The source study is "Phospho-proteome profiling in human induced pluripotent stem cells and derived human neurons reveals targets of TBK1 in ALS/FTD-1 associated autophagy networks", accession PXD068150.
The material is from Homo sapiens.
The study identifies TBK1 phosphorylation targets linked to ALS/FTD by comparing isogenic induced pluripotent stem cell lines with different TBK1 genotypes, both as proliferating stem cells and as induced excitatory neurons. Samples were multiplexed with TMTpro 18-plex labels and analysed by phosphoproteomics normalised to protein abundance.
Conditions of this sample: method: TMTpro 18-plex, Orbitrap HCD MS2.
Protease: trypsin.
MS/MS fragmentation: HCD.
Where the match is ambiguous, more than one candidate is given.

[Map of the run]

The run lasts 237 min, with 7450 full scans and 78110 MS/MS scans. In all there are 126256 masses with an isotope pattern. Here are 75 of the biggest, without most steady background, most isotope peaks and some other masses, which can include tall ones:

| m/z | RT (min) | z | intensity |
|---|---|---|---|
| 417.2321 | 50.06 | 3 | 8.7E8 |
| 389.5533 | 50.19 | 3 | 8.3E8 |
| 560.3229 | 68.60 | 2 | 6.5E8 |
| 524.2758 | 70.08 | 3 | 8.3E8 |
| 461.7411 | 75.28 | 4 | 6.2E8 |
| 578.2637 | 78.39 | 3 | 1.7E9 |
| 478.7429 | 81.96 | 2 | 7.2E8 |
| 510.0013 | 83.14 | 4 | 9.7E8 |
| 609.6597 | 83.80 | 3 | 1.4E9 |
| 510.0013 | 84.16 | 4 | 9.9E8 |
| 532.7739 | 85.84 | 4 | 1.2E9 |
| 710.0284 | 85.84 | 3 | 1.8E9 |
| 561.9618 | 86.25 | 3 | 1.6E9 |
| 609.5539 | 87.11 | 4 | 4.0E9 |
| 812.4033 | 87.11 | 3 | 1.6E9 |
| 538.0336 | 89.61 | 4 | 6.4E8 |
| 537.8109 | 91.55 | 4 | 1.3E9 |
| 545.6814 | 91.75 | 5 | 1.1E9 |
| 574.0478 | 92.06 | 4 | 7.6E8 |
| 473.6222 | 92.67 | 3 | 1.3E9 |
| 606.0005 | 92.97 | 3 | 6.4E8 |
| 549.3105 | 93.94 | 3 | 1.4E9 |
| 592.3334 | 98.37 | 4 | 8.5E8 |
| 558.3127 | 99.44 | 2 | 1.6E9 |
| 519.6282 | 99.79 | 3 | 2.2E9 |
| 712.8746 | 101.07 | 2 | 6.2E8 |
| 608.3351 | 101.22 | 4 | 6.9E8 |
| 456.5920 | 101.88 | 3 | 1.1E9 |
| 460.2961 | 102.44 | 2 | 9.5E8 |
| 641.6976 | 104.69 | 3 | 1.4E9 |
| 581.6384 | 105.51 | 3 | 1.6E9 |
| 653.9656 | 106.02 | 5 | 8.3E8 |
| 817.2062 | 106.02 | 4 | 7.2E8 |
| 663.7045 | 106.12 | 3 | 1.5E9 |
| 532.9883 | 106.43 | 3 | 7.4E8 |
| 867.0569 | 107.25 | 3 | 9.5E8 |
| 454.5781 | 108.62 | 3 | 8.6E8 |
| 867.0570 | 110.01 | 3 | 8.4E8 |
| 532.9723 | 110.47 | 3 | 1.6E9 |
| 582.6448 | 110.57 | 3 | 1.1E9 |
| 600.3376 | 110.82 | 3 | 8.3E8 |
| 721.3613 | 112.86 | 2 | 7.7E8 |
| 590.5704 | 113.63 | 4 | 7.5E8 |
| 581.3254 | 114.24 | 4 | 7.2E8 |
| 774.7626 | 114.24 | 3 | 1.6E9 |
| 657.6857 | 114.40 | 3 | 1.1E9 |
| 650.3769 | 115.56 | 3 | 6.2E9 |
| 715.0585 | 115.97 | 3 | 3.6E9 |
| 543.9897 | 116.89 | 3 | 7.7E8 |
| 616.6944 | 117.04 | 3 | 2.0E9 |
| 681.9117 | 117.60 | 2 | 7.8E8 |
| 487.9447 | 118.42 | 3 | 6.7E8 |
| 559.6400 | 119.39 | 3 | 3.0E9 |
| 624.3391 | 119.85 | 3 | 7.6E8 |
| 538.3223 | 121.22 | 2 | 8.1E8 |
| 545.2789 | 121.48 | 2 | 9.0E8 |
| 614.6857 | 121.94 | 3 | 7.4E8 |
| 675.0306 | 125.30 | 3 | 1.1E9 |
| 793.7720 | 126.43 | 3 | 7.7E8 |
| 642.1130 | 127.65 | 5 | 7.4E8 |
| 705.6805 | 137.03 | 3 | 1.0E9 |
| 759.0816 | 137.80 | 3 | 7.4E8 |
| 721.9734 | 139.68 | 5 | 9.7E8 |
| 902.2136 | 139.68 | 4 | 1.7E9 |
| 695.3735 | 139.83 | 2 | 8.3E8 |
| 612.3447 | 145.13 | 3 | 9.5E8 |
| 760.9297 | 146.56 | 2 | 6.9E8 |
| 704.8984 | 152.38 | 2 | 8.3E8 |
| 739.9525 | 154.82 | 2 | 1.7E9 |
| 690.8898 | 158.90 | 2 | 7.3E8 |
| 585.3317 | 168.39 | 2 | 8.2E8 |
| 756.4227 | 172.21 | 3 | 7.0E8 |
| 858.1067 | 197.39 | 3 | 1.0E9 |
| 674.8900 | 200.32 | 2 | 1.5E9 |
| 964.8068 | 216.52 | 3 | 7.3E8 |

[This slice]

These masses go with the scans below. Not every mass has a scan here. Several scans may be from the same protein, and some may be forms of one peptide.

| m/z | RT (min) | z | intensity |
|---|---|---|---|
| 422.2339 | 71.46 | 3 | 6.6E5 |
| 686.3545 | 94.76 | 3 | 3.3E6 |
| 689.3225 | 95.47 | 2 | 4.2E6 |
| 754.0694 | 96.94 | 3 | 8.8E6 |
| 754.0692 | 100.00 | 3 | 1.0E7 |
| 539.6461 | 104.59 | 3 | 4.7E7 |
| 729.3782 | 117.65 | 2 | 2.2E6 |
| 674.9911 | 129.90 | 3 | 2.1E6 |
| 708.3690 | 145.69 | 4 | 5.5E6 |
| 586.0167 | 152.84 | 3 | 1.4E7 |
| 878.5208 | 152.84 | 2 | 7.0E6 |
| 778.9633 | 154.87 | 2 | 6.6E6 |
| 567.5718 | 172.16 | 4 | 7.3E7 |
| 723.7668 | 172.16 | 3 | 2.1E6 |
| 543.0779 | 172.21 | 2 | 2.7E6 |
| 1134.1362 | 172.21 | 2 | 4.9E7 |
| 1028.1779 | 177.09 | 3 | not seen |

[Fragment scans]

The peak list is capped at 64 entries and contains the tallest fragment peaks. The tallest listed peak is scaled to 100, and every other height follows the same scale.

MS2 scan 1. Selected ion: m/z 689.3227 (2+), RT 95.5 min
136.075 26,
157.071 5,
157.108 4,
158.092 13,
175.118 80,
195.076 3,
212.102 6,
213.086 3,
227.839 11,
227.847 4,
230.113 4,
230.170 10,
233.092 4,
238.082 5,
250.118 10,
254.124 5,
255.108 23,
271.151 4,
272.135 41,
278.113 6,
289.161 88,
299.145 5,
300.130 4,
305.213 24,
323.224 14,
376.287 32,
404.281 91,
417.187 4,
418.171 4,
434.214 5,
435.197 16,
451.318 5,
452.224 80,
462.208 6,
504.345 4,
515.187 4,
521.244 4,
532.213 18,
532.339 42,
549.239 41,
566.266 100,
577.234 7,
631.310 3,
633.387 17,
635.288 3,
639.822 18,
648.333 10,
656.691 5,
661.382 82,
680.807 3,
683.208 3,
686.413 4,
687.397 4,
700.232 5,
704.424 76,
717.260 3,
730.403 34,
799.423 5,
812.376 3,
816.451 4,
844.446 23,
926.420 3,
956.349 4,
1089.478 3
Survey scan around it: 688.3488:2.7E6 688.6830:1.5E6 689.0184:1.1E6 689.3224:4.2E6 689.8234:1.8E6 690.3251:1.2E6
Peak identities:
ion	m/z
y1 +R	175.118
y2 +N	289.161
y3 +Y	452.224
y4 +N	566.266
y5 +C(triox)	717.260
b1 +(tmtpro)-V	404.281
b2 +Q	532.339
b3 +E	661.382
b4 +C(triox)	812.376
b5 +N	926.420
b6 +Y	1089.478
y1-18	157.108
y1-17	158.092
y2-18	271.151
y2-17	272.135
y3-18	434.214
y3-17	435.197
y4-17	549.239
y5-17	700.232
y7-18	956.349
a1	376.287
a2	504.345
a3	633.387
p-17^2	680.807
int(NY-28)	250.118
int(NY)	278.113
immonium Y	136.075
cleaved tag	305.213
Leading candidate: (tmtpro)-VQEC(triox)NYNR (confidence 90%)

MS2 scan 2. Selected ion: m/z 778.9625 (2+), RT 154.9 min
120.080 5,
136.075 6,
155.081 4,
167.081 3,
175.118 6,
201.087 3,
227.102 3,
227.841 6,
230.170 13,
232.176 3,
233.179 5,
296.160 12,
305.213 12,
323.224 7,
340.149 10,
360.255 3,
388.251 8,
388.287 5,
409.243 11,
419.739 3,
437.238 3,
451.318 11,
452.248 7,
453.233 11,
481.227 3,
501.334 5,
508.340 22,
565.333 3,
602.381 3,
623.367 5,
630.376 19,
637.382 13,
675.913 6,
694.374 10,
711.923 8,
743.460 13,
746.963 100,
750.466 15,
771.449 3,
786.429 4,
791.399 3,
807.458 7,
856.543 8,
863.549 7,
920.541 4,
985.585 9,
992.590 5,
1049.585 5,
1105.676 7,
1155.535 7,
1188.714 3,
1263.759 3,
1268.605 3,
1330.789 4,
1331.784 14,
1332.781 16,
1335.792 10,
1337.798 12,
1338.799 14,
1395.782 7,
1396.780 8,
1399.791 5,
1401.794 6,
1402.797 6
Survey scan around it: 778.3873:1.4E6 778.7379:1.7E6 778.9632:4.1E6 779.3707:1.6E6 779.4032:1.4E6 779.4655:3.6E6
Peak identities:
ion	m/z
y1 +K(tmtpro)	451.318
y2 +G	508.340
y3 +E	637.382
y4 +L	750.466
y5 +I	863.549
y6 +E	992.590
y7 +L	1105.676
b1 +(tmtpro)-M(ox)	452.248
b2 +L	565.333
b3 +E	694.374
b4 +I	807.458
b5 +L	920.541
b6 +E	1049.585
b2-64	501.334
b3-64	630.376
b4-64	743.460
b5-64	856.543
b6-64	985.585
p-64^2	746.963
cleaved tag	305.213
Leading candidate: (tmtpro)-M(ox)LEILEGK(tmtpro) (confidence 99%)

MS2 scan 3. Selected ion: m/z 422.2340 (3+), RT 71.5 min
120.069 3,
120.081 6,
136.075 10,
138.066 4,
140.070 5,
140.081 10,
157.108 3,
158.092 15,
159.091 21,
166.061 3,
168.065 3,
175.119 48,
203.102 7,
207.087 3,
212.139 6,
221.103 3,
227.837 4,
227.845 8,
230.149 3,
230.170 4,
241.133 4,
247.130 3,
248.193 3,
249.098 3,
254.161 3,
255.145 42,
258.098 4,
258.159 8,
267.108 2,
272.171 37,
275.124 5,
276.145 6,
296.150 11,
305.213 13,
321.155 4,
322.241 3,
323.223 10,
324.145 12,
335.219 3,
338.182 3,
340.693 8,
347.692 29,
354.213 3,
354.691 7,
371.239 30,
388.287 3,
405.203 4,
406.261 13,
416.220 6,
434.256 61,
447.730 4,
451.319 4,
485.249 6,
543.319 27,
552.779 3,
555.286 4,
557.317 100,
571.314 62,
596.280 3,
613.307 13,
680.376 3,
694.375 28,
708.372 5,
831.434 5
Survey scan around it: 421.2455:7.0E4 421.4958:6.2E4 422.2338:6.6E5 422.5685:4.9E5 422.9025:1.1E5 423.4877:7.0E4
Peak identities:
ion	m/z
y1 +R	175.119
y2 +P	272.171
y3 +V	371.239
y4 +W	557.317
y5 +H	694.375
y5^2	347.692
y6 +H	831.434
y6^2	416.220
b1 +(tmtpro)-E	434.256
b2 +H	571.314
b3 +H	708.372
b3^2	354.691
b4^2 +W	447.730
y1-18	157.108
y1-17	158.092
y2-18	254.161
y2-17	255.145
y3-17	354.213
a1	406.261
a2	543.319
a3	680.376
int(HH-28)	247.130
int(HH)	275.124
int(HW-28)	296.150
int(HW)	324.145
immonium W	159.091
cleaved tag	305.213
Leading candidate: (tmtpro)-EHHWVPR (confidence 99%)

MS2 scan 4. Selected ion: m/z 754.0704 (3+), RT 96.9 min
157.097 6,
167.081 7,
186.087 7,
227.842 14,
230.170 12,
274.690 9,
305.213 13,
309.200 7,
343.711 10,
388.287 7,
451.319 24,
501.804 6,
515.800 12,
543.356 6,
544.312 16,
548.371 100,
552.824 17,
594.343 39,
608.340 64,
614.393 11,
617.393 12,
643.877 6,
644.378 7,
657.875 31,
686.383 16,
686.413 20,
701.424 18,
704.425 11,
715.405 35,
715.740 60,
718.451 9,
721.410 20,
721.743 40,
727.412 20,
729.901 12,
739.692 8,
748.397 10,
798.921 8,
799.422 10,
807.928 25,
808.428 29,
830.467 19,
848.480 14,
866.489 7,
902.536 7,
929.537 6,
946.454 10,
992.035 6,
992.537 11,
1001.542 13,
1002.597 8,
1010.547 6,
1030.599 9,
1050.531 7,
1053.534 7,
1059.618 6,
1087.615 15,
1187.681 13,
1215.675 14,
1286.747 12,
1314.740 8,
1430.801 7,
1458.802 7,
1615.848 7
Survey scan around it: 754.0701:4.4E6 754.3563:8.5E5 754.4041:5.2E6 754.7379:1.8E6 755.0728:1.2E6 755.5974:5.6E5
Peak identities:
ion	m/z
y1 +K(tmtpro)	451.319
y2 +P	548.371
y2^2	274.690
y6	946.454
b4	718.451
b6 +PS	902.536
b7 +Q	1030.599
b7^2	515.800
b8 +G	1087.615
b8^2	544.312
b9 +Q	1215.675
b9^2	608.340
b10 +V	1314.740
b10^2	657.875
b11^2 +G	686.383
b12 +S	1458.802
b12^2	729.901
y3-98	617.393
y3-98^2	309.200
y4-98	704.425
y6-98	848.480
b2-17	543.356
b3-17	614.393
b4-17	701.424
b14-98^2	807.928
a7	1002.597
a8	1059.618
a9	1187.681
a10	1286.747
a12	1430.801
p-98^3	721.410
p-17^3	748.397
int(VG)	157.097
int(QG)	186.087
cleaved tag	305.213
p-98^3 isotope	721.743
b14-98^2 isotope	808.428
Leading candidate: (tmtpro)-RVASPSQGQVGSSS(ph)PK(tmtpro) (confidence 99%)

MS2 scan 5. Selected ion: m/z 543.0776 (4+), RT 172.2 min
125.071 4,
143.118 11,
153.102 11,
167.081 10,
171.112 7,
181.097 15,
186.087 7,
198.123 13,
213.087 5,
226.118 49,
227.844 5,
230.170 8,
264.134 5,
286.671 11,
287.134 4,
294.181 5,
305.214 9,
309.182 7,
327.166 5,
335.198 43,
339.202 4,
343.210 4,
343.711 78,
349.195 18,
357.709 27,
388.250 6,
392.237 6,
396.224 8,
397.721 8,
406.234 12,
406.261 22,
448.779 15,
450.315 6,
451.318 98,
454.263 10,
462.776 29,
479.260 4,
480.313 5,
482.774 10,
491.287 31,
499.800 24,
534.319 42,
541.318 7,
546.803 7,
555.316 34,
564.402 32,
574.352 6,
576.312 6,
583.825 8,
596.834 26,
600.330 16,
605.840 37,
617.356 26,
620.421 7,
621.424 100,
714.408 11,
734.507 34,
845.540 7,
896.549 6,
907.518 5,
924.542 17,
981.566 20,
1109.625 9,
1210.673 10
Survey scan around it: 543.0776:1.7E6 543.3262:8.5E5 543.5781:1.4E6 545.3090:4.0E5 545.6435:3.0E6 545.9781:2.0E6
Peak identities:
ion	m/z
y1 +K(tmtpro)	451.318
y2 +L	564.402
y3 +G	621.424
y4 +L	734.507
y6^2 +PQ	480.313
b1 +(tmtpro)-T	406.261
b2 +Q	534.319
b3 +T(-h2o)	617.356
b4 +P	714.408
b6 +PL	924.542
b7 +G	981.566
b8 +Q	1109.625
b9 +T	1210.673
y5-17	845.540
b3-17	600.330
b6-17	907.518
a6	896.549
int(LG-28)	143.118
int(T(-h2o)P-28)	153.102
int(LG)	171.112
int(T(-h2o)P)	181.097
int(GQ)	186.087
int(PQ-28)	198.123
int(PQ)	226.118
int(GQT)	287.134
int(QTP)	327.166
int(PQL)	339.202
int(PLGQ)	396.224
cleaved tag	305.214
Leading candidate: (tmtpro)-TQT(-h2o)PPLGQTPQLGLK(tmtpro) (confidence 90%)

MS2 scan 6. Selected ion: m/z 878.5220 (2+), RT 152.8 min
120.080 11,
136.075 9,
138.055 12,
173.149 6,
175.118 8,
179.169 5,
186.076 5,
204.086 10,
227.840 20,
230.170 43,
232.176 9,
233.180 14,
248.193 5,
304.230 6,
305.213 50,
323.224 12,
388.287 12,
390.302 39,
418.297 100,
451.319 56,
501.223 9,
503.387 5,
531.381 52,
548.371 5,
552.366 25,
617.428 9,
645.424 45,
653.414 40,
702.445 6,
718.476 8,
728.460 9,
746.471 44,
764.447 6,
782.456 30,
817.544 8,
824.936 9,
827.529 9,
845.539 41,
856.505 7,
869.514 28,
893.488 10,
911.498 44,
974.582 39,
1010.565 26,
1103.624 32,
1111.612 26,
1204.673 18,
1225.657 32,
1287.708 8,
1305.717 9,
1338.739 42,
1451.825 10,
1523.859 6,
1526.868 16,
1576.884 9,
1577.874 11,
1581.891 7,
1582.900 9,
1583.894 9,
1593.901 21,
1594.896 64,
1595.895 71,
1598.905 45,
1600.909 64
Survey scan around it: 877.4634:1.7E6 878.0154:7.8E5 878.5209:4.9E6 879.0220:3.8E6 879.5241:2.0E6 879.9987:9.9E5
Peak identities:
ion	m/z
y1 +K(tmtpro)	451.319
y2 +T	552.366
y3 +T	653.414
y4 +E	782.456
y5 +E	911.498
y6 +V	1010.565
y7 +T	1111.612
y8 +N	1225.657
y9 +L	1338.739
b1 +(tmtpro)-L	418.297
b2 +L	531.381
b3 +N	645.424
b4 +T	746.471
b5 +V	845.539
b6 +E	974.582
b7 +E	1103.624
b8 +T	1204.673
b9 +T	1305.717
y4-18	764.447
y5-18	893.488
b4-18	728.460
b5-18	827.529
b9-18	1287.708
a1	390.302
a2	503.387
a3	617.428
a4	718.476
a5	817.544
p-18^2	869.514
cleaved tag	305.213
Leading candidate: (tmtpro)-LLNTVEETTK(tmtpro) (confidence 99%)

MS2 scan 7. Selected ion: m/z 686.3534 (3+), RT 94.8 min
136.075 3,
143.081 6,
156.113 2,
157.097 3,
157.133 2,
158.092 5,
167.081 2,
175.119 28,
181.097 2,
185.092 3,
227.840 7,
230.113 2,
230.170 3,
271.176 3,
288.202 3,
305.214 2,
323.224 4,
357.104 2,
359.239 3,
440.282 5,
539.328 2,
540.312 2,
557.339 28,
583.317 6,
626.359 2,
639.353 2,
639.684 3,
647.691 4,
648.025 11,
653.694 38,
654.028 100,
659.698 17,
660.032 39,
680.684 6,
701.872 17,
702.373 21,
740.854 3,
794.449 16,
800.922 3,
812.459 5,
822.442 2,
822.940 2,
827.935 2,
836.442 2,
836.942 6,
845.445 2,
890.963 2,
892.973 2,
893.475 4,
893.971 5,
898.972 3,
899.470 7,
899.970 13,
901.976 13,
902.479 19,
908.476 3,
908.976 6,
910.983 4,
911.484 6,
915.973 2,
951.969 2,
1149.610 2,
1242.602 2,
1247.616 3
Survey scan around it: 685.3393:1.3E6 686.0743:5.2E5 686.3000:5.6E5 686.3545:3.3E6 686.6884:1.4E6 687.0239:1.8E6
Peak identities:
ion	m/z
y1 +R	175.119
y2 +I	288.202
y3 +A	359.239
y5 +PT	557.339
b8^2	583.317
y1-17	158.092
y2-17	271.176
y5-18	539.328
y5-17	540.312
y6-98	626.359
b11-98^2	701.872
b13-98^2	800.922
b14-98^2	836.442
p-98^3	653.694
p-17^3	680.684
immonium Y	136.075
cleaved tag	305.214
b11-98^2 isotope	702.373
Leading candidate: (tmtpro)-AASPYSQRPAS(ph)PTAIR (confidence 60%) or (tmtpro)-AASPYS(ph)QRPASPTAIR (confidence 20%) or (tmtpro)-AAS(ph)PYSQRPASPTAIR (confidence 10%)
The peaks do not settle the modification site.

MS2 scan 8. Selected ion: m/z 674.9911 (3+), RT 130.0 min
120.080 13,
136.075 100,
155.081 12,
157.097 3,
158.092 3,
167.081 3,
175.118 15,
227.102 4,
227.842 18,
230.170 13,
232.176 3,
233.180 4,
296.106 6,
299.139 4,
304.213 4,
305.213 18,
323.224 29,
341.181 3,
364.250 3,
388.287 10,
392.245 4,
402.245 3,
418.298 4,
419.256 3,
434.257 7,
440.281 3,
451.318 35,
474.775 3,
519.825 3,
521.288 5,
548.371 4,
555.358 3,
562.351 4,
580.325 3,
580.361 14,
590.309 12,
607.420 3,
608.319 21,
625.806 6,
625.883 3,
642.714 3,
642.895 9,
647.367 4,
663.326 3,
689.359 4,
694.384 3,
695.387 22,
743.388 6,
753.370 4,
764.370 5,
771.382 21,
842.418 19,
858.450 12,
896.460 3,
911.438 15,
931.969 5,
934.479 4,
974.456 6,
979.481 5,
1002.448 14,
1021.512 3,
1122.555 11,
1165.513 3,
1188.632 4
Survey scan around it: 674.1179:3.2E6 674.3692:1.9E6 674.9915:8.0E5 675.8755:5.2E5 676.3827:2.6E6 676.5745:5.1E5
Peak identities:
ion	m/z
y1 +K(tmtpro)	451.318
y2 +E	580.361
y3 +D	695.387
y4 +Y	858.450
y5 +Y	1021.512
b1 +(tmtpro)-E	434.257
b2 +S	521.288
b3 +S	608.319
b4 +Y	771.382
b5 +A	842.418
b6 +C(cam)	1002.448
b7 +Y	1165.513
y2-18	562.351
b3-18	590.309
b4-18	753.370
a3	580.325
a4	743.388
a6	974.456
immonium Y	136.075
cleaved tag	305.213
Leading candidate: (tmtpro)-ESSYAC(cam)YYDEK(tmtpro) (confidence 99%)

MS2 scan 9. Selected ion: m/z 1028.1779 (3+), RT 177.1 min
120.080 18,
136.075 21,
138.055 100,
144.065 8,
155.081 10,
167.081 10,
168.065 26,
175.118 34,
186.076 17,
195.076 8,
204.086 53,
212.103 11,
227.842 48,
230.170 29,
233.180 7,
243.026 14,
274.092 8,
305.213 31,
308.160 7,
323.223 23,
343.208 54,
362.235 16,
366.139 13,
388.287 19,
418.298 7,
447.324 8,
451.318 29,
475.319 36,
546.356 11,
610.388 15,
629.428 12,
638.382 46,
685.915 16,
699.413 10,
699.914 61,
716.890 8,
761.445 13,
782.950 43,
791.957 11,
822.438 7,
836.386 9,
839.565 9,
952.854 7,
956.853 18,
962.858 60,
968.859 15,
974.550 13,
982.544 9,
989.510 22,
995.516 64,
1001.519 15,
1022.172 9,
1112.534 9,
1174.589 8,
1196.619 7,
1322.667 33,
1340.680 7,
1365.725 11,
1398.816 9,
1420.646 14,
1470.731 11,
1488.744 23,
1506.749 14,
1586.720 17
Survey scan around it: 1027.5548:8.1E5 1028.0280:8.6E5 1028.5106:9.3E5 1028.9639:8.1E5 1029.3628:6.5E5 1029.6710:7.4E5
Peak identities:
ion	m/z
y1 +R	175.118
y3 +PA	343.208
y12	1420.646
b1 +(tmtpro)-G	362.235
b2 +L	475.319
b3 +Y	638.382
b8	1398.816
b8^2	699.914
y8-98	836.386
y10-98	1112.534
y12-98	1322.667
y14-98	1586.720
b10-98^2	782.950
a2	447.324
a3	610.388
p-98^3	995.516
p-18^3	1022.172
int(PGSSK(tmtpro))	761.445
immonium Y	136.075
cleaved tag	305.213
Leading candidate: (tmtpro)-GLYPGSSK(tmtpro)PS(ph)PIYISSYSS(ph)PAR (confidence 45%) or (tmtpro)-GLYPGSSK(tmtpro)PS(ph)PIYIS(ph)SYSSPAR (confidence 25%) or (tmtpro)-GLYPGSSK(tmtpro)PS(ph)PIYISS(ph)YSSPAR (confidence 15%) or (tmtpro)-GLYPGSSK(tmtpro)PS(ph)PIYISSYS(ph)SPAR (confidence 5%)
The peaks do not settle the modification site.

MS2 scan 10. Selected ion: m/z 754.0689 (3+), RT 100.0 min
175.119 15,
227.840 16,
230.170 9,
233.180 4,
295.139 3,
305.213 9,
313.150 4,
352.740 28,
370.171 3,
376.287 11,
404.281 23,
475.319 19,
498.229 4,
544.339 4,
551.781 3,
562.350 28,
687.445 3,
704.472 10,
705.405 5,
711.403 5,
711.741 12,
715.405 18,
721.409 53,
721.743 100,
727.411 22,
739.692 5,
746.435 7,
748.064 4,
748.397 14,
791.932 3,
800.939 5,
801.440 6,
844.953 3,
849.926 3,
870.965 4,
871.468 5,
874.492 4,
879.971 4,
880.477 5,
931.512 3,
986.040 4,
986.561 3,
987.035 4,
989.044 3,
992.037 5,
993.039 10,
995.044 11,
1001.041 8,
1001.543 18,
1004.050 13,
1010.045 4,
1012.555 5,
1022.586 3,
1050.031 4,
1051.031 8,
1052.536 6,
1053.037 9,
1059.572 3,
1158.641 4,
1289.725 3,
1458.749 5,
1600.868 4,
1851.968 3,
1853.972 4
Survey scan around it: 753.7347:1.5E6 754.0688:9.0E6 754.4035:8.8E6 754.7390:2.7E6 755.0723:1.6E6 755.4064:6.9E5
Peak identities:
ion	m/z
y1 +R	175.119
y3 +PK(tmtpro)	704.472
y3^2	352.740
y4 +S(ph)	871.468
y7^2 +GSS	551.781
y13^2	849.926
b1 +(tmtpro)-V	404.281
b2 +A	475.319
b3 +S	562.350
b5 +PS	746.435
b6 +Q	874.492
b7 +G	931.512
b8 +Q	1059.572
b9 +V	1158.641
y3-17	687.445
y13-98	1600.868
y13-98^2	800.939
y15-98^2	879.971
b3-18	544.339
b13-98	1458.749
a1	376.287
p-98^3	721.409
p-18^3	748.064
p-17^3	748.397
int(PSQ-18)	295.139
int(PSQ)	313.150
int(PSQG)	370.171
int(PSQGQ)	498.229
cleaved tag	305.213
p-98^3 isotope	721.743
y13-98^2 isotope	801.440
y15-98^2 isotope	880.477
Leading candidate: (tmtpro)-VASPSQGQVGSSS(ph)PK(tmtpro)R (confidence 95%)

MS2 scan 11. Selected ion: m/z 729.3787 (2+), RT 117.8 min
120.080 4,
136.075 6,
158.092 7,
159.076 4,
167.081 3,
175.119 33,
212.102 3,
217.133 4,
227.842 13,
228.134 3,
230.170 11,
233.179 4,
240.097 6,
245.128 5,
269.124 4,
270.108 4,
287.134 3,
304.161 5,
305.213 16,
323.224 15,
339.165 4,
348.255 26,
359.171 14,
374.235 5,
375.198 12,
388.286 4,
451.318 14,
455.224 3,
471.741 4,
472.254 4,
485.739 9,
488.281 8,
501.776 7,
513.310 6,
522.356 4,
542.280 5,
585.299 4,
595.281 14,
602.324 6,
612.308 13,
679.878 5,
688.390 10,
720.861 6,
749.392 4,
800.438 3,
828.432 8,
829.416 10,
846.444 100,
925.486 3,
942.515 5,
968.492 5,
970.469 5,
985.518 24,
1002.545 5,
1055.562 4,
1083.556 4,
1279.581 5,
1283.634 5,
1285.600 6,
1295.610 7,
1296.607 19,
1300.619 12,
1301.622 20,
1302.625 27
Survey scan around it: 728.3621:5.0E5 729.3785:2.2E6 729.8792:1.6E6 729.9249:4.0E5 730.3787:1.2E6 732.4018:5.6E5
Peak identities:
ion	m/z
y1 +R	175.119
y2 +E	304.161
y3 +A	375.198
y4 +L	488.281
y5 +N	602.324
y6 +F	749.392
y7 +P	846.444
y8 +R	1002.545
y8^2	501.776
b2 +(tmtpro)-C(triox)R	612.308
b5 +PFN	970.469
b5^2	485.739
b6 +L	1083.556
b6^2	542.280
b8 +AE	1283.634
y1-17	158.092
y2-17	287.134
y5-17	585.299
y7-18	828.432
y7-17	829.416
y8-17	985.518
b2-17	595.281
a6	1055.562
p-17^2	720.861
int(PF-28)	217.133
int(NL)	228.134
int(PF)	245.128
int(PFN)	359.171
int(PFNL)	472.254
immonium F	120.080
cleaved tag	305.213
Leading candidate: (tmtpro)-C(triox)RPFNLAER (confidence 90%)

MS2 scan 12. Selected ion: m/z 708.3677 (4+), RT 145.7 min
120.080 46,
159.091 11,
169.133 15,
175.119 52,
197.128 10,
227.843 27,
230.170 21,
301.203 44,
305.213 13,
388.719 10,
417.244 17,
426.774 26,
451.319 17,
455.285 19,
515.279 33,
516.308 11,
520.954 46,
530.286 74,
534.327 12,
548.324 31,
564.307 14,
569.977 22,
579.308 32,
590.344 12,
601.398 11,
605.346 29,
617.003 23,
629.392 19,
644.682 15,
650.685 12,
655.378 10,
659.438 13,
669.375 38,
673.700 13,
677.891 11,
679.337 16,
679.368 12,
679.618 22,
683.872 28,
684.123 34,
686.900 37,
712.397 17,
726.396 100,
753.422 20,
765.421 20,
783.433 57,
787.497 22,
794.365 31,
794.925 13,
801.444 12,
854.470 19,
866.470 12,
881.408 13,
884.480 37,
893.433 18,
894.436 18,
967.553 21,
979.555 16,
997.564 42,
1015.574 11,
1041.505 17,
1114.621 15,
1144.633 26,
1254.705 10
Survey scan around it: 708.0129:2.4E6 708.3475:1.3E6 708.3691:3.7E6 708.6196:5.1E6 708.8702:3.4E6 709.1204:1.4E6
Peak identities:
ion	m/z
y1 +R	175.119
y3 +LE	417.244
y7	881.408
b2^2 +(tmtpro)-K(tmtpro)D	426.774
b3^2 +G	455.285
b4^2 +W	548.324
b5^2 +N	605.346
b6^2 +Q	669.375
b7^2 +N	726.396
b8^2 +H	794.925
b8^3	530.286
b9^3 +F	579.308
b10^3 +I	617.003
b11^3 +T	650.685
y7-98	783.433
y8-98	884.480
y9-98	997.564
y10-98	1144.633
p-98^4	683.872
int(PV-28)	169.133
int(PV)	197.128
immonium F	120.080
immonium W	159.091
cleaved tag	305.213
p-98^4 isotope	684.123
Leading candidate: (tmtpro)-K(tmtpro)DGWNQNHFITPVS(ph)TLER (confidence 55%) or (tmtpro)-K(tmtpro)DGWNQNHFITPVST(ph)LER (confidence 35%) or (tmtpro)-K(tmtpro)DGWNQNHFIT(ph)PVSTLER (confidence 10%)
The peaks do not settle the modification site.

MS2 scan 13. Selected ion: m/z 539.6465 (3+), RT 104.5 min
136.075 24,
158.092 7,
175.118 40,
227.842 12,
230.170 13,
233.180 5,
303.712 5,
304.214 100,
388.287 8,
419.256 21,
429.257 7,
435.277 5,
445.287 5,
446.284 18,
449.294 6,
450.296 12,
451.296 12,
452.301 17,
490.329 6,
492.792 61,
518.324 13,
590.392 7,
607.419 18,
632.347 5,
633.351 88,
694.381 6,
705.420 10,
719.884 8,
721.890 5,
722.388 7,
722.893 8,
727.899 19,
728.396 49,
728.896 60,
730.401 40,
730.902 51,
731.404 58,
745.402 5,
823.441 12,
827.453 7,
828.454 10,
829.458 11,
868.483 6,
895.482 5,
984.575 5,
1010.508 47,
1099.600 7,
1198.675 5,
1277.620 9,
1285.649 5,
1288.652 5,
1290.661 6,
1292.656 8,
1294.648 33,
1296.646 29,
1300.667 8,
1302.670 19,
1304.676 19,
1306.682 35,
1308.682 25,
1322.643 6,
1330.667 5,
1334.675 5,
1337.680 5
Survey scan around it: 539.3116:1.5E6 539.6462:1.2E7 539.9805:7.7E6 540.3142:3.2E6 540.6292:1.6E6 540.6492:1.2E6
Peak identities:
ion	m/z
y1 +R	175.118
y2 +K(tmtpro)	607.419
y2^2	304.214
y5 +VYD	984.575
y5^2	492.792
y6 +D	1099.600
y7 +V	1198.675
b1 +(tmtpro)-N	419.256
b2 +V	518.324
b3 +D	633.351
b5 +VY	895.482
b6 +D	1010.508
y1-17	158.092
y2-17	590.392
y3-17	705.420
y4-17	868.483
a2	490.329
immonium Y	136.075
Leading candidate: (tmtpro)-NVDVYDK(tmtpro)R (confidence 99%)

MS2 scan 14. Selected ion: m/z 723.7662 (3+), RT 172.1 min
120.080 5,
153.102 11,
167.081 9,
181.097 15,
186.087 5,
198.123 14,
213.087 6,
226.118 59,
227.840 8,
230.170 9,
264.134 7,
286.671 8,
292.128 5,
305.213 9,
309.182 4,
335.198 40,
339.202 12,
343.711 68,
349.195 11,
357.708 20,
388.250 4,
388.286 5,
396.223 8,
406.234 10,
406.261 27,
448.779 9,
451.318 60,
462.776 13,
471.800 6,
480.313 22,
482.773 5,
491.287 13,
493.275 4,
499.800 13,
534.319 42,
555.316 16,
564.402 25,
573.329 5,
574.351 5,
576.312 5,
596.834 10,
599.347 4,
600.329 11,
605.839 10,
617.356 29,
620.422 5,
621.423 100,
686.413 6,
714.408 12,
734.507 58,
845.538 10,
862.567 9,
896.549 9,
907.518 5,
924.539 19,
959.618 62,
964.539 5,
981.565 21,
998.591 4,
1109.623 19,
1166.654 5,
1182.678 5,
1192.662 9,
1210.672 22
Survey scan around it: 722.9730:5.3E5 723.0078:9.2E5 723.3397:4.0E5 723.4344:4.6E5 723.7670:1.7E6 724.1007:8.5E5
Same neutral mass as scan 5, at another charge and at about the same time. Recurring here: scan 5's b7, b8, b9, y1, y2, y3, y4 and y6^2.
Peak identities:
ion	m/z
y1 +K(tmtpro)	451.318
y2 +L	564.402
y3 +G	621.423
y4 +L	734.507
y5 +Q	862.567
y6 +P	959.618
y6^2	480.313
b1 +(tmtpro)-T	406.261
b2 +Q	534.319
b3 +T(-h2o)	617.356
b4 +P	714.408
b6 +PL	924.539
b7 +G	981.565
b8 +Q	1109.623
b9 +T	1210.672
y5-17	845.538
y6-17^2	471.800
b3-18	599.347
b3-17	600.329
b6-17	907.518
b7-17	964.539
b9-18	1192.662
a4	686.413
a6	896.549
a9	1182.678
int(T(-h2o)P-28)	153.102
int(T(-h2o)P)	181.097
int(GQ)	186.087
int(PQ-28)	198.123
int(PQ)	226.118
int(PQL)	339.202
int(PLGQ)	396.223
int(PPLGQ)	493.275
cleaved tag	305.213
Leading candidate: (tmtpro)-TQT(-h2o)PPLGQTPQLGLK(tmtpro) (confidence 90%)

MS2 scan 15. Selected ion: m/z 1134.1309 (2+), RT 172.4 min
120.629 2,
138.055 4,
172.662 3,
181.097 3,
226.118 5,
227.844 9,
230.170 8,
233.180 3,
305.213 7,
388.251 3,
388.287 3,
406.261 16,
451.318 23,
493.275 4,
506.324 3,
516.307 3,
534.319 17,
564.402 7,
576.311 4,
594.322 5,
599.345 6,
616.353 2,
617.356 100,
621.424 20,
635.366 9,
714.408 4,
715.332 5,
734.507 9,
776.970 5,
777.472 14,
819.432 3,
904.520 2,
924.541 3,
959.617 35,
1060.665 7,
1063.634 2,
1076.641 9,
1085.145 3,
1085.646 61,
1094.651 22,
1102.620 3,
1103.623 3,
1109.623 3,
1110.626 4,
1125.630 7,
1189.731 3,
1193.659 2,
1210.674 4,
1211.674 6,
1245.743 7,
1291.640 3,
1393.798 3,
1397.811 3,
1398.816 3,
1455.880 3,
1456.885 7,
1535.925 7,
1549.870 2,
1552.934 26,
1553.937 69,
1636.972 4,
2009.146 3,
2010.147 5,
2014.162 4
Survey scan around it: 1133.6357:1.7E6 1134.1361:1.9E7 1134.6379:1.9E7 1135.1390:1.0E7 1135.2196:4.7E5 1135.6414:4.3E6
Relative to scan 5, this peptide measures about 97.97 Da heavier. The peaks in common include scan 5's b1, b2, y1, y2, y3 and y4. Moved by the same mass: scan 5's b3 to 715.332.
Peak identities:
ion	m/z
y1 +K(tmtpro)	451.318
y2 +L	564.402
y3 +G	621.424
y4 +L	734.507
y6 +PQ	959.617
y7 +T	1060.665
y9 +GQ	1245.743
y11 +PL	1455.880
y12 +P	1552.934
y12^2	776.970
b1 +(tmtpro)-T	406.261
b2 +Q	534.319
b3 +T(ph)	715.332
b2-18	516.307
b3-98	617.356
b4-98	714.408
b6-98	924.541
b8-98	1109.623
b9-98	1210.674
a2	506.324
p-98^2	1085.145
p-17^2	1125.630
int(PQ)	226.118
int(PPLGQ)	493.275
int(PPLGQT)	594.322
cleaved tag	305.213
b8-98 isotope	1110.626
b9-98 isotope	1211.674
Leading candidate: (tmtpro)-TQT(ph)PPLGQTPQLGLK(tmtpro) (confidence 99%)

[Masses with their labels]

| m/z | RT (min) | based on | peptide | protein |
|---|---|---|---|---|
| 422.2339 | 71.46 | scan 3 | (tmtpro)-EHHWVPR | EIF4G2 |
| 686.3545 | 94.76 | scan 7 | (tmtpro)-AASPYSQRPAS(ph)PTAIR (site uncertain) | PKP4 |
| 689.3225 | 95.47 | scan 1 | (tmtpro)-VQEC(triox)NYNR | PKP4 |
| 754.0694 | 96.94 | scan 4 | (tmtpro)-RVASPSQGQVGSSS(ph)PK(tmtpro) | PKP4 |
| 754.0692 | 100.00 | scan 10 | (tmtpro)-VASPSQGQVGSSS(ph)PK(tmtpro)R | PKP4 |
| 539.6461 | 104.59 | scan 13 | (tmtpro)-NVDVYDK(tmtpro)R | EIF4G2 |
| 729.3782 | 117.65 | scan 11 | (tmtpro)-C(triox)RPFNLAER | KIF11 |
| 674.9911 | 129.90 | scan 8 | (tmtpro)-ESSYAC(cam)YYDEK(tmtpro) | LGMN |
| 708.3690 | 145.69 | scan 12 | (tmtpro)-K(tmtpro)DGWNQNHFITPVS(ph)TLER (site uncertain) | PKP4 |
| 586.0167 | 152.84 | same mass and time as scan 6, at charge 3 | (tmtpro)-LLNTVEETTK(tmtpro) | KIF11 |
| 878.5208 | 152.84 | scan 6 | (tmtpro)-LLNTVEETTK(tmtpro) | KIF11 |
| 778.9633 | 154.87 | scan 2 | (tmtpro)-M(ox)LEILEGK(tmtpro) | EIF4G2 |
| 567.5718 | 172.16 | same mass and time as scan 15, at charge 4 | (tmtpro)-TQT(ph)PPLGQTPQLGLK(tmtpro) | EIF4G2 |
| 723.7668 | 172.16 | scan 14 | (tmtpro)-TQT(-h2o)PPLGQTPQLGLK(tmtpro) | EIF4G2 |
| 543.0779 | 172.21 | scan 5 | (tmtpro)-TQT(-h2o)PPLGQTPQLGLK(tmtpro) | EIF4G2 |
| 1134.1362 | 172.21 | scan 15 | (tmtpro)-TQT(ph)PPLGQTPQLGLK(tmtpro) | EIF4G2 |
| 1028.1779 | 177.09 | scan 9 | (tmtpro)-GLYPGSSK(tmtpro)PS(ph)PIYISSYSS(ph)PAR (site uncertain) | PKP4 |

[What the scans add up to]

- Scans 1, 4, 7, 9, 10 and 12: 6 peptides of Plakophilin-4 (PKP4, Q99569). These scans cover residues 271-286, 324-340, 489-496, 1003-1020 and 1082-1103 of its 1192 residues.
- Scans 2, 3, 5, 13, 14 and 15: 4 peptides of Eukaryotic translation initiation factor 4 gamma 2 (EIF4G2, P78344). These scans cover residues 181-188, 306-312, 506-520 and 715-722 of its 907 residues.
- Scans 6 and 11: 2 peptides of Kinesin-like protein KIF11 (KIF11, P52732). These scans cover residues 25-33 and 499-508 of its 1056 residues.